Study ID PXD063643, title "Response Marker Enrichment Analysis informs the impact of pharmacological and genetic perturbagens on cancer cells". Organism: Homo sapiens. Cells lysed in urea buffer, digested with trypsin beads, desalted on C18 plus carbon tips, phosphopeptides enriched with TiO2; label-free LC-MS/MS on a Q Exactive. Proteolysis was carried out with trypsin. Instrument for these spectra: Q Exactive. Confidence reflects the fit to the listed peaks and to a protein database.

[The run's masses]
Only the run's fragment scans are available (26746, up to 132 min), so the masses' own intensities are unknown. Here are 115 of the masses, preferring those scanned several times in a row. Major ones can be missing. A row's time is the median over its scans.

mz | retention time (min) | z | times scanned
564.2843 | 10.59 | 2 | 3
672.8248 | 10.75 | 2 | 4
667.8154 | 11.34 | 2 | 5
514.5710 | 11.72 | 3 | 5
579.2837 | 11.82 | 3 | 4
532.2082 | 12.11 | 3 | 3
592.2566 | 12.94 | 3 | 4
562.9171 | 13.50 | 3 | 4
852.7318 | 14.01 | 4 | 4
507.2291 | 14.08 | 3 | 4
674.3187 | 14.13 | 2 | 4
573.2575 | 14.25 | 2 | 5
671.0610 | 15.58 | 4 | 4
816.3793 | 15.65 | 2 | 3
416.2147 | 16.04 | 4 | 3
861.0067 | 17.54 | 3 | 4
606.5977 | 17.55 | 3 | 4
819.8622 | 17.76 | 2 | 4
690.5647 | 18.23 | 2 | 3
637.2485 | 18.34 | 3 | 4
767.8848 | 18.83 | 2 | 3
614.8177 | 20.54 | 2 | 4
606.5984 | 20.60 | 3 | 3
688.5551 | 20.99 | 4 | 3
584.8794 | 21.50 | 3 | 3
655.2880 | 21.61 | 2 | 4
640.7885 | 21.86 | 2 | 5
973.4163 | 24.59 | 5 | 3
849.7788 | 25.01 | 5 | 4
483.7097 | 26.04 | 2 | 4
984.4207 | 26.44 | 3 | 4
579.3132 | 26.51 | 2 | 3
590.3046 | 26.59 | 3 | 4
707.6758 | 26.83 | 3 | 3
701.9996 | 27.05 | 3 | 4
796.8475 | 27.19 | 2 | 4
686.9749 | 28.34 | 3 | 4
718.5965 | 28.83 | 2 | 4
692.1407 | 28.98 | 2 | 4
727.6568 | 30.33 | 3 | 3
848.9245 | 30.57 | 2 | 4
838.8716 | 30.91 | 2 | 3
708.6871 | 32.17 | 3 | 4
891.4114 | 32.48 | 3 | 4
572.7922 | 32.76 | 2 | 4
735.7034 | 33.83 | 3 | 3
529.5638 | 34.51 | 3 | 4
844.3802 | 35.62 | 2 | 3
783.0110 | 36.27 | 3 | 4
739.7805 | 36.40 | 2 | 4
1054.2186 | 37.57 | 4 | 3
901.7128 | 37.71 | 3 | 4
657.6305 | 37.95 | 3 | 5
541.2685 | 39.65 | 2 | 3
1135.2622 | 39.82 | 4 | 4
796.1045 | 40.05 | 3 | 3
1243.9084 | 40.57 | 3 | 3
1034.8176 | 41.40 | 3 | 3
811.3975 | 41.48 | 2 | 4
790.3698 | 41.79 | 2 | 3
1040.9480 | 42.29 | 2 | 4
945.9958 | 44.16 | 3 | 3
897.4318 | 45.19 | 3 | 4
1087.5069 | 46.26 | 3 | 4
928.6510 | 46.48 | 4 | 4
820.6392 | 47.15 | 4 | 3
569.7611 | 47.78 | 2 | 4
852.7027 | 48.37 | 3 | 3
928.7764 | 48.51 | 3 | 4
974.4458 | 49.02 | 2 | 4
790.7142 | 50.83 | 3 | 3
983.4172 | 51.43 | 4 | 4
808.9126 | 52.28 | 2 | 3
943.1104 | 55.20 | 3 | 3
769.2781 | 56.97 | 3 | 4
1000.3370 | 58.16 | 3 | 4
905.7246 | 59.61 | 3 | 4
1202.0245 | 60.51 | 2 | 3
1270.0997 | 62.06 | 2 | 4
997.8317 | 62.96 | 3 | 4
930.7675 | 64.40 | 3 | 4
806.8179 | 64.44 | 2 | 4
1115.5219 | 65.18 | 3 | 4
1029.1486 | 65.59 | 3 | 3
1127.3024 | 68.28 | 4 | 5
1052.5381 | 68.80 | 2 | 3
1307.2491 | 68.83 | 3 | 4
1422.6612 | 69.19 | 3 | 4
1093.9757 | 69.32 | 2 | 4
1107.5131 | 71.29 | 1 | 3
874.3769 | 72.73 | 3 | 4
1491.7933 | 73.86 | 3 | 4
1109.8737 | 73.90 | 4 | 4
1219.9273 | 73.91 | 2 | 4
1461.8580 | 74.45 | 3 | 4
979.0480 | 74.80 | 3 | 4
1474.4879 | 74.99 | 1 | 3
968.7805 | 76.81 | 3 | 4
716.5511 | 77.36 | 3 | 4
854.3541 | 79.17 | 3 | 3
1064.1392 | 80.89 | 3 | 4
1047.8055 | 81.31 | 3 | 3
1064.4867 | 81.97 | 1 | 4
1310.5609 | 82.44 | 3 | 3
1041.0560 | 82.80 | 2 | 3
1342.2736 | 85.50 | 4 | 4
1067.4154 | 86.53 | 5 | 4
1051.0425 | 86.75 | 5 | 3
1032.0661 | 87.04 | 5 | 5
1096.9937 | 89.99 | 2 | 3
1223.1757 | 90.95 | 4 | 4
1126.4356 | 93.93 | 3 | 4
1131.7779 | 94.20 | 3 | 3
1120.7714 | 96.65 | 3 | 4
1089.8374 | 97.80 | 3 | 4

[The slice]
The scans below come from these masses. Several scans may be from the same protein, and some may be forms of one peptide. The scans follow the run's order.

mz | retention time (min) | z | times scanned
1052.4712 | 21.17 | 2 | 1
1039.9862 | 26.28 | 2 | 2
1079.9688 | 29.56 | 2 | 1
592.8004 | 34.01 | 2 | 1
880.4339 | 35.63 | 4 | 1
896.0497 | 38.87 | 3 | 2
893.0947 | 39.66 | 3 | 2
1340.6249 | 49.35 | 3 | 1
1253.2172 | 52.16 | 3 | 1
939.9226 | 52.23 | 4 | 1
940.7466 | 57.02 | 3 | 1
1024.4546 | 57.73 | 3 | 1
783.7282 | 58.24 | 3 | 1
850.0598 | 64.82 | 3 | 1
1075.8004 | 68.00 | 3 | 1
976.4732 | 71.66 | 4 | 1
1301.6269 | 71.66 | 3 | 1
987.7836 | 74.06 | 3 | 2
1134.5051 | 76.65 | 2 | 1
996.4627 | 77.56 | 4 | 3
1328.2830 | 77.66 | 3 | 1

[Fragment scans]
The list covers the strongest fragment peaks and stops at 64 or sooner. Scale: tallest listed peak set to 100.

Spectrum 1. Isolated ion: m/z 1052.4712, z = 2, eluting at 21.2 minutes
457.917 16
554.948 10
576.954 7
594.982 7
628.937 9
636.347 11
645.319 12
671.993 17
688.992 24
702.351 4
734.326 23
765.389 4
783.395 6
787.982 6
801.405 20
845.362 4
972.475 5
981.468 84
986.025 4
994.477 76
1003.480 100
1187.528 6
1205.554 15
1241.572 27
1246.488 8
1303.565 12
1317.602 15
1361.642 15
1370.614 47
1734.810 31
Annotation: 636.347 y6-98, 645.319 b7, 702.351 b8, 734.326 y6, 765.389 y7-98, 783.395 b9-18, 801.405 b9, 845.362 y7-18, 994.477 b12-18, 1003.480 parent-98^2, 1205.554 y13-98, 1241.572 b15, 1246.488 y12, 1361.642 y15-98, 1370.614 b16, 1734.810 b20-98
Ranked matches:
1. KSSEGGVGVGPGGGDEPPTS[+79.9663]PR, 80%
2. KSSEGGVGVGPGGGDEPPT[+79.9663]SPR, 10%
Too few site-determining ions to place the modification firmly.

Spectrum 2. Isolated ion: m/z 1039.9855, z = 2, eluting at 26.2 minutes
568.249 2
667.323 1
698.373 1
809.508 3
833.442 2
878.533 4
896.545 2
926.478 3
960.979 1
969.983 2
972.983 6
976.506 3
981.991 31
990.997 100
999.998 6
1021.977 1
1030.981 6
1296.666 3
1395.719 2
Annotation: 568.249 b5-18, 667.323 b6-18, 698.373 y13-98^2, 809.508 y7, 833.442 y16-98^2, 878.533 y8-98, 926.478 y17-98^2, 976.506 y8, 990.997 parent-98^2, 1030.981 parent-18^2, 1296.666 y12-98, 1395.719 y13-98
Ranked matches:
1. EWNGVVSESDS[+79.9663]PVKRPGR, 65%
2. EWNGVVS[+79.9663]ESDSPVKRPGR, 15%
3. EWNGVVSES[+79.9663]DSPVKRPGR, 10%
Too few site-determining ions to place the modification firmly.

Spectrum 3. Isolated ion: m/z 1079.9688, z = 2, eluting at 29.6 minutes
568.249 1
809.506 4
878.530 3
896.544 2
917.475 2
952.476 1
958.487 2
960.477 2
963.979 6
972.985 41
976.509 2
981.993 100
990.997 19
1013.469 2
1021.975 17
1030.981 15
Annotation: 568.249 b5-18, 809.506 y7, 878.530 y8-98, 958.487 y8-18, 976.509 y8, 1030.981 parent-98^2
Ranked matches:
1. EWNGVVSES[+79.9663]DS[+79.9663]PVKRPGR, 30%
2. EWNGVVS[+79.9663]ESDS[+79.9663]PVKRPGR, 25%
Too few site-determining ions to place the modification firmly.

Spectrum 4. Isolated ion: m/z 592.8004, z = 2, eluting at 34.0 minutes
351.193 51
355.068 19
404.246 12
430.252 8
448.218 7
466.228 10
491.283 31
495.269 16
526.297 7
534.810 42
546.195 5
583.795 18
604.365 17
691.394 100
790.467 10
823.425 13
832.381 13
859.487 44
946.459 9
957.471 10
Annotation: 404.246 y4, 430.252 y9-98^2, 491.283 y5, 583.795 parent-18^2, 604.365 y6, 691.394 y7, 790.467 y8, 859.487 y9-98, 957.471 y9
Ranked matches:
1. QVS[+79.9663]VSISSAVK, 99%

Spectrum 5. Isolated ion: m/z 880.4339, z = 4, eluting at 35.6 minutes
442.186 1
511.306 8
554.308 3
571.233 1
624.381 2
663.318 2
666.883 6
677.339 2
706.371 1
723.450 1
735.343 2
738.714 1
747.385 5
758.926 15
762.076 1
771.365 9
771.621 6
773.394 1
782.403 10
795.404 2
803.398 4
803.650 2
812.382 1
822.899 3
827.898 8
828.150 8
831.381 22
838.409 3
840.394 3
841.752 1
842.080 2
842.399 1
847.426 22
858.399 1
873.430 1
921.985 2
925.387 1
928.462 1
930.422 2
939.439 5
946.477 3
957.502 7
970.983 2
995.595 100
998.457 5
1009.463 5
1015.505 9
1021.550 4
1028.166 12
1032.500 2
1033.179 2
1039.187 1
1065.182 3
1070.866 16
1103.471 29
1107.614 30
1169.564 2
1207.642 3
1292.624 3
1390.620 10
Annotation: 554.308 y11^2, 571.233 int(PSEQE), 624.381 y6, 666.883 y13^2, 723.450 y7, 758.926 y15^2, 827.898 y31^4, 828.150 y31^4 M+1, 921.985 y18-98^2, 957.502 y19-98^2, 970.983 y18^2, 1021.550 y20-98^2, 1028.166 y29^3, 1107.614 y11, 1207.642 y24-98^2
Ranked matches:
1. PLPEPSEQEGESVKAS[+79.9663]QEPSPKPGTEVIPAAPR, 85%

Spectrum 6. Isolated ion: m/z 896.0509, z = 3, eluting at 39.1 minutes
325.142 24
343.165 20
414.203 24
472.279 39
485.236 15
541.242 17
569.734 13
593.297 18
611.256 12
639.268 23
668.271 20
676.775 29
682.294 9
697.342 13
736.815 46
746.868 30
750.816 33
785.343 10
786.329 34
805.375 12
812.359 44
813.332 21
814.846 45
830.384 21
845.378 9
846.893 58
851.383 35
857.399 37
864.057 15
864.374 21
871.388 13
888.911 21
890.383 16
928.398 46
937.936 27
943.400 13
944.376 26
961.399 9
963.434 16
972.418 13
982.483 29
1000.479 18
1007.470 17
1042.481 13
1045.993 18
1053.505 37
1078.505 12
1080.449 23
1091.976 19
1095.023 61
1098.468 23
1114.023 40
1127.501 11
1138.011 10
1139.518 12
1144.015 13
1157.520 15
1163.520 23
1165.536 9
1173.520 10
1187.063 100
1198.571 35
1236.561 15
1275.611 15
Annotation: -
Ranked matches: no reliable match

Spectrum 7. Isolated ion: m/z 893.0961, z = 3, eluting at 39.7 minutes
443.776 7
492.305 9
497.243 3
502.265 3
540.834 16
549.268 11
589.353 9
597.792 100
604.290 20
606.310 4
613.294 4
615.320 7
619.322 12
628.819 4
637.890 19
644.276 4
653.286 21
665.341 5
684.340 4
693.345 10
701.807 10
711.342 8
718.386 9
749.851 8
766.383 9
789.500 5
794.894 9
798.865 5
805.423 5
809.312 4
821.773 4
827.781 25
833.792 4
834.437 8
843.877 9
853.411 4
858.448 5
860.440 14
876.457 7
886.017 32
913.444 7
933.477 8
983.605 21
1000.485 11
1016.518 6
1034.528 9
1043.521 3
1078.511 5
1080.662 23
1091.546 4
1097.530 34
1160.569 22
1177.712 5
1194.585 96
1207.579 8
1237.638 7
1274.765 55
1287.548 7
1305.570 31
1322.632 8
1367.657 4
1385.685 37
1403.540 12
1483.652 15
Annotation: 443.776 y8^2, 492.305 y9^2, 540.834 y10^2, 589.353 y11^2, 637.890 y12^2, 653.286 b11-98^2, 701.807 b12-98^2, 789.500 y7, 798.865 b14-98^2, 809.312 b7-98, 860.440 parent-98^3, 886.017 y16^2, 983.605 y9, 1080.662 y10, 1177.712 y11, 1274.765 y12, 1305.570 b11-98, 1403.540 b11
Ranked matches:
1. RLSSS[+79.9663]ES[+79.9663]PQRDPPPPPPPPPLLR, 25%
2. RLSS[+79.9663]SES[+79.9663]PQRDPPPPPPPPPLLR, 25%
3. RLS[+79.9663]SSES[+79.9663]PQRDPPPPPPPPPLLR, 25%
4. RLSS[+79.9663]S[+79.9663]ESPQRDPPPPPPPPPLLR, 5%
Too few site-determining ions to place the modification firmly.

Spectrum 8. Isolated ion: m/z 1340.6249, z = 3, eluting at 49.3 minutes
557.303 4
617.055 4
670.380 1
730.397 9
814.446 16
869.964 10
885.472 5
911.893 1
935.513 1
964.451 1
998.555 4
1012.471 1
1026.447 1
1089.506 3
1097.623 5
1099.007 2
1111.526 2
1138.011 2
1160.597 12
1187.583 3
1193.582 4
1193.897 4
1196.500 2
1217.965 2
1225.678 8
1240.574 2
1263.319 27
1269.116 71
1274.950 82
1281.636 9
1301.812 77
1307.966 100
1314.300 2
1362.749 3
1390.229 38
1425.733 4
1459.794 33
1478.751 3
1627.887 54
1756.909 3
Annotation: 557.303 y5, 670.380 y6, 730.397 y13^2, 814.446 y15^2, 869.964 y16-17^2, 885.472 y8, 998.555 y9, 1097.623 y10, 1196.500 b20^2, 1225.678 y11, 1362.749 y12, 1390.229 y24^2, 1459.794 y13, 1627.887 y15
Ranked matches:
1. SSTS[+79.9663]PC[+57.0215]GTSKS[+79.9663]PNREWEVLQPAPHQVITNLPEGVR at M+1, 15%
2. S[+79.9663]STS[+79.9663]PC[+57.0215]GTSKSPNREWEVLQPAPHQVITNLPEGVR at M+1, 15%
3. S[+79.9663]STSPC[+57.0215]GTSKS[+79.9663]PNREWEVLQPAPHQVITNLPEGVR at M+1, 15%
4. SSTS[+79.9663]PC[+57.0215]GTS[+79.9663]KSPNREWEVLQPAPHQVITNLPEGVR at M+1, 5%
Too few site-determining ions to place the modification firmly.

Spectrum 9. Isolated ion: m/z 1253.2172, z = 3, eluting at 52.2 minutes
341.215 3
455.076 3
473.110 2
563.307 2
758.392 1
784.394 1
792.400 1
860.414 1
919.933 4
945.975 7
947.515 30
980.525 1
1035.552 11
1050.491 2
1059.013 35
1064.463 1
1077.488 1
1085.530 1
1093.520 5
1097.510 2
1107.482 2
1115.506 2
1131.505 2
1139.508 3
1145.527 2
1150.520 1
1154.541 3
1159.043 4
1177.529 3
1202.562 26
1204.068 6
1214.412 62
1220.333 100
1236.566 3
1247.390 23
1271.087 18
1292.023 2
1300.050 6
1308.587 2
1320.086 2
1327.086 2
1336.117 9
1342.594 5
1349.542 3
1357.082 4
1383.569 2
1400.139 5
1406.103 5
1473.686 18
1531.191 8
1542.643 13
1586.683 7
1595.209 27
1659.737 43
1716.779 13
Annotation: 341.215 b3, 563.307 y5, 860.414 b7, 945.975 y17^2, 947.515 y9, 1050.491 y19-17^2, 1059.013 y19^2, 1093.520 y20-98^2, 1159.043 y21-98^2, 1202.562 y22-98^2, 1271.087 y23-98^2, 1292.023 b21^2, 1300.050 b22-98^2, 1320.086 y23^2, 1342.594 b11, 1400.139 y25-98^2, 1473.686 y26-98^2, 1542.643 b13-98, 1595.209 y28-98^2, 1659.737 y29-98^2
Ranked matches:
1. NLLEENFEEHSMS[+79.9663]PEREMGNENIPSTVSTISR at M+1, 85%

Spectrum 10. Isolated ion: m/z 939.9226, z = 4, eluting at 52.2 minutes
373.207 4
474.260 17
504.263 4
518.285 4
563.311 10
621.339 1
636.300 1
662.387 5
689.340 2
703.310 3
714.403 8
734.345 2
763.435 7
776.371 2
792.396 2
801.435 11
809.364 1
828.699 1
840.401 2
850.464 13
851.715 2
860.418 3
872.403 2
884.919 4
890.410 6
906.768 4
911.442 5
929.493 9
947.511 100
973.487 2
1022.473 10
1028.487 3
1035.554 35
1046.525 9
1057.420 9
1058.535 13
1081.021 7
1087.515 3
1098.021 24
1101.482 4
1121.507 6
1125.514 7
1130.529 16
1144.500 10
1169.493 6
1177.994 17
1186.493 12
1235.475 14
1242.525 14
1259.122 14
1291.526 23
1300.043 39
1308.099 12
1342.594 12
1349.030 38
Annotation: 373.207 y7-18^2, 474.260 y9^2, 563.311 y5, 662.387 y6, 763.435 y7, 850.464 y8, 860.418 b7, 929.493 y9-18, 947.511 y9, 1101.482 b9-17, 1242.525 y22-18^2, 1300.043 b22-98^2, 1342.594 b11, 1349.030 b22^2
Ranked matches:
1. NLLEENFEEHSMS[+79.9663]PEREMGNENIPSTVSTISR, 85%
2. NLLEENFEEHS[+79.9663]MSPEREMGNENIPSTVSTISR, 5%
Too few site-determining ions to place the modification firmly.

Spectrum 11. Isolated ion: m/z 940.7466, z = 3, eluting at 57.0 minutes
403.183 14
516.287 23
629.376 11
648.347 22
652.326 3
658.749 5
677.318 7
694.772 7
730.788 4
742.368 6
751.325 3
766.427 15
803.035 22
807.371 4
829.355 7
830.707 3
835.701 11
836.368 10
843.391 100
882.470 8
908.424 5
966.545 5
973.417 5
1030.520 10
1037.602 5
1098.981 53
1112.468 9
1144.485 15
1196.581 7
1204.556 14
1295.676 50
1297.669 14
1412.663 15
Annotation: 516.287 y6, 629.376 y7, 652.326 b7-98, 742.368 y15^2, 766.427 y8, 966.545 y10, 1098.981 y22-98^2, 1196.581 y12, 1412.663 y14
Ranked matches:
1. SLDPLGS[+79.9663]EEEAEASEDDSLHLLGGGGR, 75%
2. S[+79.9663]LDPLGSEEEAEASEDDSLHLLGGGGR, 10%
3. SLDPLGSEEEAEAS[+79.9663]EDDSLHLLGGGGR, 5%
Too few site-determining ions to place the modification firmly.

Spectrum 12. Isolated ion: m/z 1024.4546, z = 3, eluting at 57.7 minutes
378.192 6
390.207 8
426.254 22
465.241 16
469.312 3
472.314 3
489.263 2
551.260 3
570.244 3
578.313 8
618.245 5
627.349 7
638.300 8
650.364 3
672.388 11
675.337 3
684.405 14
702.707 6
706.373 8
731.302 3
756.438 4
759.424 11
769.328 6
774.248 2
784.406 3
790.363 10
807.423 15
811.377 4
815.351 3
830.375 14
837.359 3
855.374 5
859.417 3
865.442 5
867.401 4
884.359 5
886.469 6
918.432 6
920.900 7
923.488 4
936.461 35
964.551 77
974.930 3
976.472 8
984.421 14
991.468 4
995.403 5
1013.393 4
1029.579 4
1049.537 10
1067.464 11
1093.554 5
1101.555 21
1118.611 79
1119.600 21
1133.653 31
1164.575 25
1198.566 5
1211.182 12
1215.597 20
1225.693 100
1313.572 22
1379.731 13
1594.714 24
Annotation: 378.192 y4, 426.254 b4-98, 578.313 y6, 638.300 y12-18^2, 675.337 int(PSFETL), 706.373 y7, 807.423 y8, 837.359 b7-18, 855.374 b7, 936.461 y9, 984.421 b8, 991.468 parent-98^3, 1049.537 y10, 1067.464 b9-18, 1164.575 y11, 1198.566 b10, 1215.597 b11-98, 1313.572 b11, 1594.714 y15
Ranked matches:
1. RSS[+79.9663]LPSFETLDYGDEEDIETQLSSSGK at M+1, 45%
2. RS[+79.9663]SLPSFETLDYGDEEDIETQLSSSGK at M+1, 40%
3. RSSLPS[+79.9663]FETLDYGDEEDIETQLSSSGK at M+1, 10%
Too few site-determining ions to place the modification firmly.

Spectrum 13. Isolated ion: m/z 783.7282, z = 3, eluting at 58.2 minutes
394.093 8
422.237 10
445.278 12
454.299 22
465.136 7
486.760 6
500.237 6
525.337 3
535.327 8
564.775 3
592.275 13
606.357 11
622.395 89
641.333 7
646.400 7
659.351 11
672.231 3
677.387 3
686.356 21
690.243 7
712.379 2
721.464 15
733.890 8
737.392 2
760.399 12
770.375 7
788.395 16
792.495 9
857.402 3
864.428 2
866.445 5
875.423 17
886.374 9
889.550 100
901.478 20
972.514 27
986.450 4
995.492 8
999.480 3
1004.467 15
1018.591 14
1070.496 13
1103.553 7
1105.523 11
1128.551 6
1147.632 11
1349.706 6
Annotation: -
Ranked matches: no reliable match

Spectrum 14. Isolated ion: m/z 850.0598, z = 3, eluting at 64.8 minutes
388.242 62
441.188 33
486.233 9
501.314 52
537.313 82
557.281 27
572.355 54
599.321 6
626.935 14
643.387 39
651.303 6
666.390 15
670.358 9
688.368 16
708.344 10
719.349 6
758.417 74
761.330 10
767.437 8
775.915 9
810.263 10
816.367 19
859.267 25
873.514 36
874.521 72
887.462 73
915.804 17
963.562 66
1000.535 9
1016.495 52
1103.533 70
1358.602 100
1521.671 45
Annotation: 501.314 y5, 572.355 y6, 599.321 b6-18, 643.387 y7, 651.303 y13-98^2, 670.358 b7-18, 688.368 b7, 758.417 y8, 761.330 y15-98^2, 887.462 y9, 1016.495 y10, 1103.533 y11, 1358.602 y14-98, 1521.671 y15-98
Ranked matches:
1. LSAITMALQYGS[+79.9663]ESEEDAALAAAR, 85%

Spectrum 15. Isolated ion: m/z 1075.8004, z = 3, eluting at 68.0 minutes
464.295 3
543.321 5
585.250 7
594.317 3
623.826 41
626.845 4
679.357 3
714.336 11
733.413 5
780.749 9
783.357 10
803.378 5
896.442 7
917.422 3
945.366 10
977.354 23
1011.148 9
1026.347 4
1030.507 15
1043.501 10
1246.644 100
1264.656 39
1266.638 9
Annotation: 623.826 y10^2, 783.357 int(PC[+57.0215]FQHL), 803.378 b7, 917.422 b8, 1030.507 b9, 1246.644 y10
Ranked matches:
1. KLESSEENLS[+79.9663]S[+79.9663]EDEELPC[+57.0215]FQHLLFGK, 60%

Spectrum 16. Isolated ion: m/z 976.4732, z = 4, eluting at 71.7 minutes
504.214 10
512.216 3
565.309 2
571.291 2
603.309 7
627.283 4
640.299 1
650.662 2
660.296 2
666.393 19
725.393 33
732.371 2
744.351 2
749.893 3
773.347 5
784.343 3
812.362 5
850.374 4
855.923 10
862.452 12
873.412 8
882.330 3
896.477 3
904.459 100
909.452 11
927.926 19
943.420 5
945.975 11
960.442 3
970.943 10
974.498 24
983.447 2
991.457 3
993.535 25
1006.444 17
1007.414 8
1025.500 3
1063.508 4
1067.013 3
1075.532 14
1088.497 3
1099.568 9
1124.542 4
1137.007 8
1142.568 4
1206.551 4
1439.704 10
Annotation: 603.309 y17^3, 660.296 int(PNGDYL), 725.393 y7, 749.893 y14^2, 862.452 y8, 904.459 y17^2, 945.975 y18-98^2, 1075.532 y21-98^2, 1099.568 b10
Ranked matches:
1. LLPNGDYLNVSPSDAVTTGT[+79.9663]PPDFFSAALHPGGEPLR, 80%

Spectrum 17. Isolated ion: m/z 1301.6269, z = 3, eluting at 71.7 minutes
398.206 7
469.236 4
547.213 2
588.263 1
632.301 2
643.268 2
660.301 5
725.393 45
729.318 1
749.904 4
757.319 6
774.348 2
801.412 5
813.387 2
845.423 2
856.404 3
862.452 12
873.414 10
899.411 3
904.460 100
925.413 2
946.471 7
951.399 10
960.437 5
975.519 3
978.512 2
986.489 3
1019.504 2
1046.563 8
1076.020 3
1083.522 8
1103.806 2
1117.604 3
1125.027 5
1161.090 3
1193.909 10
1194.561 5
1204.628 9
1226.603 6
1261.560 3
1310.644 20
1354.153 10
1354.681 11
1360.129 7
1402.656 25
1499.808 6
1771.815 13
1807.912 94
Annotation: 547.213 int(PNGDY), 660.301 int(PNGDYL), 725.393 y7, 749.904 y14^2, 845.423 y8-17, 862.452 y8, 904.460 y17^2, 946.471 y18-17^2, 975.519 y9, 1046.563 y10, 1076.020 y21-17^2, 1117.604 y11, 1161.090 y23-17^2, 1204.628 y12, 1310.644 y26-17^2, 1402.656 y27^2, 1807.912 y17
Ranked matches:
1. LLPNGDYLNVS[+79.9663]PSDAVTTGTPPDFFSAALHPGGEPLR, 40%
2. LLPNGDYLNVSPS[+79.9663]DAVTTGTPPDFFSAALHPGGEPLR, 15%
3. LLPNGDYLNVSPSDAVTTGT[+79.9663]PPDFFSAALHPGGEPLR, 10%
4. LLPNGDYLNVSPSDAVT[+79.9663]TGTPPDFFSAALHPGGEPLR, 10%
Too few site-determining ions to place the modification firmly.

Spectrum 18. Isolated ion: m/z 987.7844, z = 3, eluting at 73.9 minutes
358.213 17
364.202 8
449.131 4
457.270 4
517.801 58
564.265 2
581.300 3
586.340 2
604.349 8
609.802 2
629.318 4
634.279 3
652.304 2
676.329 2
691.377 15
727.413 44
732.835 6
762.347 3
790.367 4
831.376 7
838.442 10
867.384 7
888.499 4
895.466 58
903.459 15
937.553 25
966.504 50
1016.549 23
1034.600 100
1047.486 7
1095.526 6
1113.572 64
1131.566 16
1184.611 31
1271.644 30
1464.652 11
Annotation: 358.213 y3, 449.131 int(DSMD), 604.349 y5, 609.802 b11-98^2, 676.329 b6-98, 691.377 y6, 732.835 b13-98^2, 790.367 b7-98, 838.442 y7, 895.466 y8, 903.459 b8-98, 966.504 y9, 1016.549 b9-98, 1113.572 y10, 1131.566 b10-98, 1184.611 y11, 1271.644 y12, 1464.652 b13-98
Ranked matches:
1. LS[+79.9663]YSDKNLIDSMDQSAFAGFSFVNPK, 50%
2. LSYS[+79.9663]DKNLIDSMDQSAFAGFSFVNPK, 45%
Too few site-determining ions to place the modification firmly.

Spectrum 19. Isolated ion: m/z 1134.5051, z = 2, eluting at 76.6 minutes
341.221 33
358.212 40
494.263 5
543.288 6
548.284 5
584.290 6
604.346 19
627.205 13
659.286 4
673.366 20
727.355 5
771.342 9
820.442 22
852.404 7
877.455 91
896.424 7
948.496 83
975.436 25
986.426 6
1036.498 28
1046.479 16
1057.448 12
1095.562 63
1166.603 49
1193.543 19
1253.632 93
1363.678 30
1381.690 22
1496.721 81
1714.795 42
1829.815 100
Annotation: 341.221 b3, 358.212 y3, 543.288 b5, 548.284 y10-98^2, 604.346 y5, 673.366 y6-98, 771.342 y6, 820.442 y7-98, 877.455 y8-98, 948.496 y9-98, 975.436 y8, 986.426 b9-18, 1046.479 y9, 1057.448 b10-18, 1095.562 y10-98, 1166.603 y11-98, 1193.543 y10, 1253.632 y12-98, 1381.690 y13-98, 1496.721 y14-98, 1714.795 y16-98, 1829.815 y17-98
Ranked matches:
1. NLIDSMDQSAFAGFS[+79.9663]FVNPK, 99%

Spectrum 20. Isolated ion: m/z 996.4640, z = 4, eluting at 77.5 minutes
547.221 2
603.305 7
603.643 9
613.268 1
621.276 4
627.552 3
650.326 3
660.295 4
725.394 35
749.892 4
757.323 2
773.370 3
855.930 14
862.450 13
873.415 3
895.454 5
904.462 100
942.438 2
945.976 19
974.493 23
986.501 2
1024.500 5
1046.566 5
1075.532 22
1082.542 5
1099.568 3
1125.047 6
Annotation: 603.305 y17^3, 603.643 y17^3 M+1, 660.295 int(PNGDYL), 725.394 y7, 749.892 y14^2, 773.370 b7, 855.930 y16^2, 862.450 y8, 895.454 y17-18^2, 904.462 y17^2, 945.976 y18-98^2, 974.493 y19-98^2, 1046.566 y10, 1075.532 y21-98^2, 1082.542 b10-17, 1099.568 b10
Ranked matches:
1. LLPNGDYLNVS[+79.9663]PSDAVTTGT[+79.9663]PPDFFSAALHPGGEPLR, 55%
2. LLPNGDYLNVSPS[+79.9663]DAVTTGT[+79.9663]PPDFFSAALHPGGEPLR, 15%
Too few site-determining ions to place the modification firmly.

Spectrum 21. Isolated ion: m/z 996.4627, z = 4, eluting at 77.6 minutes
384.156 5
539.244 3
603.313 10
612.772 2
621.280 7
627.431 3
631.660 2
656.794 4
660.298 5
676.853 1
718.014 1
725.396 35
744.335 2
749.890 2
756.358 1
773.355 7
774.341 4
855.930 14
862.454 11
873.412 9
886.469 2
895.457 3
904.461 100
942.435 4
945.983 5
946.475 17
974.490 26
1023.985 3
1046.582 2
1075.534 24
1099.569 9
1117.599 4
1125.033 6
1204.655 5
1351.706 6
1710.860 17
Annotation: 603.313 y17^3, 660.298 int(PNGDYL), 725.396 y7, 749.890 y14^2, 756.358 b7-17, 855.930 y16^2, 862.454 y8, 886.469 b8, 895.457 y17-18^2, 904.461 y17^2, 945.983 y18-98^2, 974.490 y19-98^2, 1046.582 y10, 1075.534 y21-98^2, 1099.569 b10, 1117.599 y11, 1204.655 y12, 1351.706 y13, 1710.860 y16
Ranked matches:
1. LLPNGDYLNVS[+79.9663]PSDAVTTGT[+79.9663]PPDFFSAALHPGGEPLR, 65%
2. LLPNGDYLNVSPS[+79.9663]DAVTTGT[+79.9663]PPDFFSAALHPGGEPLR, 20%
Too few site-determining ions to place the modification firmly.

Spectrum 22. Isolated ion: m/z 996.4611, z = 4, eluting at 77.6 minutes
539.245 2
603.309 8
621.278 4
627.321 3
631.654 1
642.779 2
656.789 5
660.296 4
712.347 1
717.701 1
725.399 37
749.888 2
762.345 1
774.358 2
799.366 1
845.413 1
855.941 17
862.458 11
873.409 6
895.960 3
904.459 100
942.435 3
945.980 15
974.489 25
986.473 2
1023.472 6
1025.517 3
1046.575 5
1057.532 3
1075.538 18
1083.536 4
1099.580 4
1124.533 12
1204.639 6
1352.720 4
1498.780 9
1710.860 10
Annotation: 603.309 y17^3, 660.296 int(PNGDYL), 725.399 y7, 749.888 y14^2, 845.413 y8-17, 855.941 y16^2, 862.458 y8, 895.960 y17-17^2, 904.459 y17^2, 945.980 y18-98^2, 974.489 y19-98^2, 986.473 y18-17^2, 1023.472 y19^2, 1046.575 y10, 1075.538 y21-98^2, 1099.580 b10, 1124.533 y21^2, 1204.639 y12, 1498.780 y14, 1710.860 y16
Ranked matches:
1. LLPNGDYLNVS[+79.9663]PSDAVTTGT[+79.9663]PPDFFSAALHPGGEPLR, 70%
2. LLPNGDYLNVSPS[+79.9663]DAVTTGT[+79.9663]PPDFFSAALHPGGEPLR, 15%
Too few site-determining ions to place the modification firmly.

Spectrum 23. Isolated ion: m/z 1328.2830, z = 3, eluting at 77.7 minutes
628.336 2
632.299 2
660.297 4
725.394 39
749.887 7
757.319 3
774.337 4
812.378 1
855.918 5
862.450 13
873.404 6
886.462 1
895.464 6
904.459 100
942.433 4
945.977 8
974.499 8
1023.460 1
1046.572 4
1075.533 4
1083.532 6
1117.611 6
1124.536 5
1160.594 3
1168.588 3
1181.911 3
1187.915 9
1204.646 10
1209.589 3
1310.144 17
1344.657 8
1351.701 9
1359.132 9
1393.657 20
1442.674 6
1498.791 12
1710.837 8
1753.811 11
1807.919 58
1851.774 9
Annotation: 628.336 y6, 660.297 int(PNGDYL), 725.394 y7, 749.887 y14^2, 855.918 y16^2, 862.450 y8, 886.462 b8, 895.464 y17-18^2, 904.459 y17^2, 945.977 y18-98^2, 974.499 y19-98^2, 1023.460 y19^2, 1046.572 y10, 1075.533 y21-98^2, 1117.611 y11, 1124.536 y21^2, 1160.594 y23-98^2, 1168.588 b11-98, 1204.646 y12, 1209.589 y23^2, 1310.144 y26-98^2, 1351.701 y13, 1359.132 y26^2, 1393.657 y27-98^2, 1498.791 y14, 1710.837 y16, 1807.919 y17
Ranked matches:
1. LLPNGDYLNVS[+79.9663]PSDAVTTGT[+79.9663]PPDFFSAALHPGGEPLR, 80%

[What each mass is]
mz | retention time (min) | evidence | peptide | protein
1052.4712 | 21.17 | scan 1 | KSSEGGVGVGPGGGDEPPTS[+79.9663]PR (site uncertain) | IRS2
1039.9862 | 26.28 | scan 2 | EWNGVVSESDS[+79.9663]PVKRPGR (site uncertain) | LIG1
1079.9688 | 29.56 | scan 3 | EWNGVVSES[+79.9663]DS[+79.9663]PVKRPGR (only a guess) | LIG1, if the peptide is right
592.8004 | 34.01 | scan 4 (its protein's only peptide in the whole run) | QVS[+79.9663]VSISSAVK | GPR183 (rests on one peptide)
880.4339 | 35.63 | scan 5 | PLPEPSEQEGESVKAS[+79.9663]QEPSPKPGTEVIPAAPR | FLYWCH2
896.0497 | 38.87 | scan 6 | unlabelled | -
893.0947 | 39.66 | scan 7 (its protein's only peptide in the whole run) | RLSSS[+79.9663]ES[+79.9663]PQRDPPPPPPPPPLLR (only a guess) | TSPYL2, if the peptide is right (rests on one peptide)
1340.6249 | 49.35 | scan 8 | SSTS[+79.9663]PC[+57.0215]GTSKS[+79.9663]PNREWEVLQPAPHQVITNLPEGVR at M+1 (only a guess) | NCOR1, if the peptide is right
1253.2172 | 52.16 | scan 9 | NLLEENFEEHSMS[+79.9663]PEREMGNENIPSTVSTISR at M+1 | BRCA1
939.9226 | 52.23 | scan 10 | NLLEENFEEHSMS[+79.9663]PEREMGNENIPSTVSTISR (site uncertain) | BRCA1
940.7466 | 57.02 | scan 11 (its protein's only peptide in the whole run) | SLDPLGS[+79.9663]EEEAEASEDDSLHLLGGGGR (site uncertain) | PWP2 (rests on one peptide)
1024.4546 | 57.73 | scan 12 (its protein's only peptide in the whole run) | RSS[+79.9663]LPSFETLDYGDEEDIETQLSSSGK at M+1 (site uncertain) | CEP89 (rests on one peptide)
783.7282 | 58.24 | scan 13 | unlabelled | -
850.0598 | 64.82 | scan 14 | LSAITMALQYGS[+79.9663]ESEEDAALAAAR | PBRM1
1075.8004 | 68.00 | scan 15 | KLESSEENLS[+79.9663]S[+79.9663]EDEELPC[+57.0215]FQHLLFGK (uncertain) | BRCA1, if the peptide is right
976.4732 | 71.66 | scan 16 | LLPNGDYLNVSPSDAVTTGT[+79.9663]PPDFFSAALHPGGEPLR (uncertain) | IRS2, if the peptide is right
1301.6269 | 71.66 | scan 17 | LLPNGDYLNVS[+79.9663]PSDAVTTGTPPDFFSAALHPGGEPLR (only a guess) | IRS2, if the peptide is right
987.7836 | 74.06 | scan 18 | LS[+79.9663]YSDKNLIDSMDQSAFAGFSFVNPK (site uncertain) | PRKCD
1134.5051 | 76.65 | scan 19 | NLIDSMDQSAFAGFS[+79.9663]FVNPK | PRKCD
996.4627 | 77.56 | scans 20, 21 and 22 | LLPNGDYLNVS[+79.9663]PSDAVTTGT[+79.9663]PPDFFSAALHPGGEPLR (site uncertain) | IRS2
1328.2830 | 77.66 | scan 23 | LLPNGDYLNVS[+79.9663]PSDAVTTGT[+79.9663]PPDFFSAALHPGGEPLR (uncertain) | IRS2, if the peptide is right

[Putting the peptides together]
- Scans 1, 21 and 22: 2 peptides of Insulin receptor substrate 2 (IRS2, Q9Y4H2). These scans cover residues 760-796 and 1184-1205 of its 1338 residues. Scans 16, 17, 20 and 23 may belong here too.
- Scans 18 and 19: 2 peptides of Protein kinase C delta type (PRKCD, Q05655). These scans cover residues 644-669 of its 676 residues.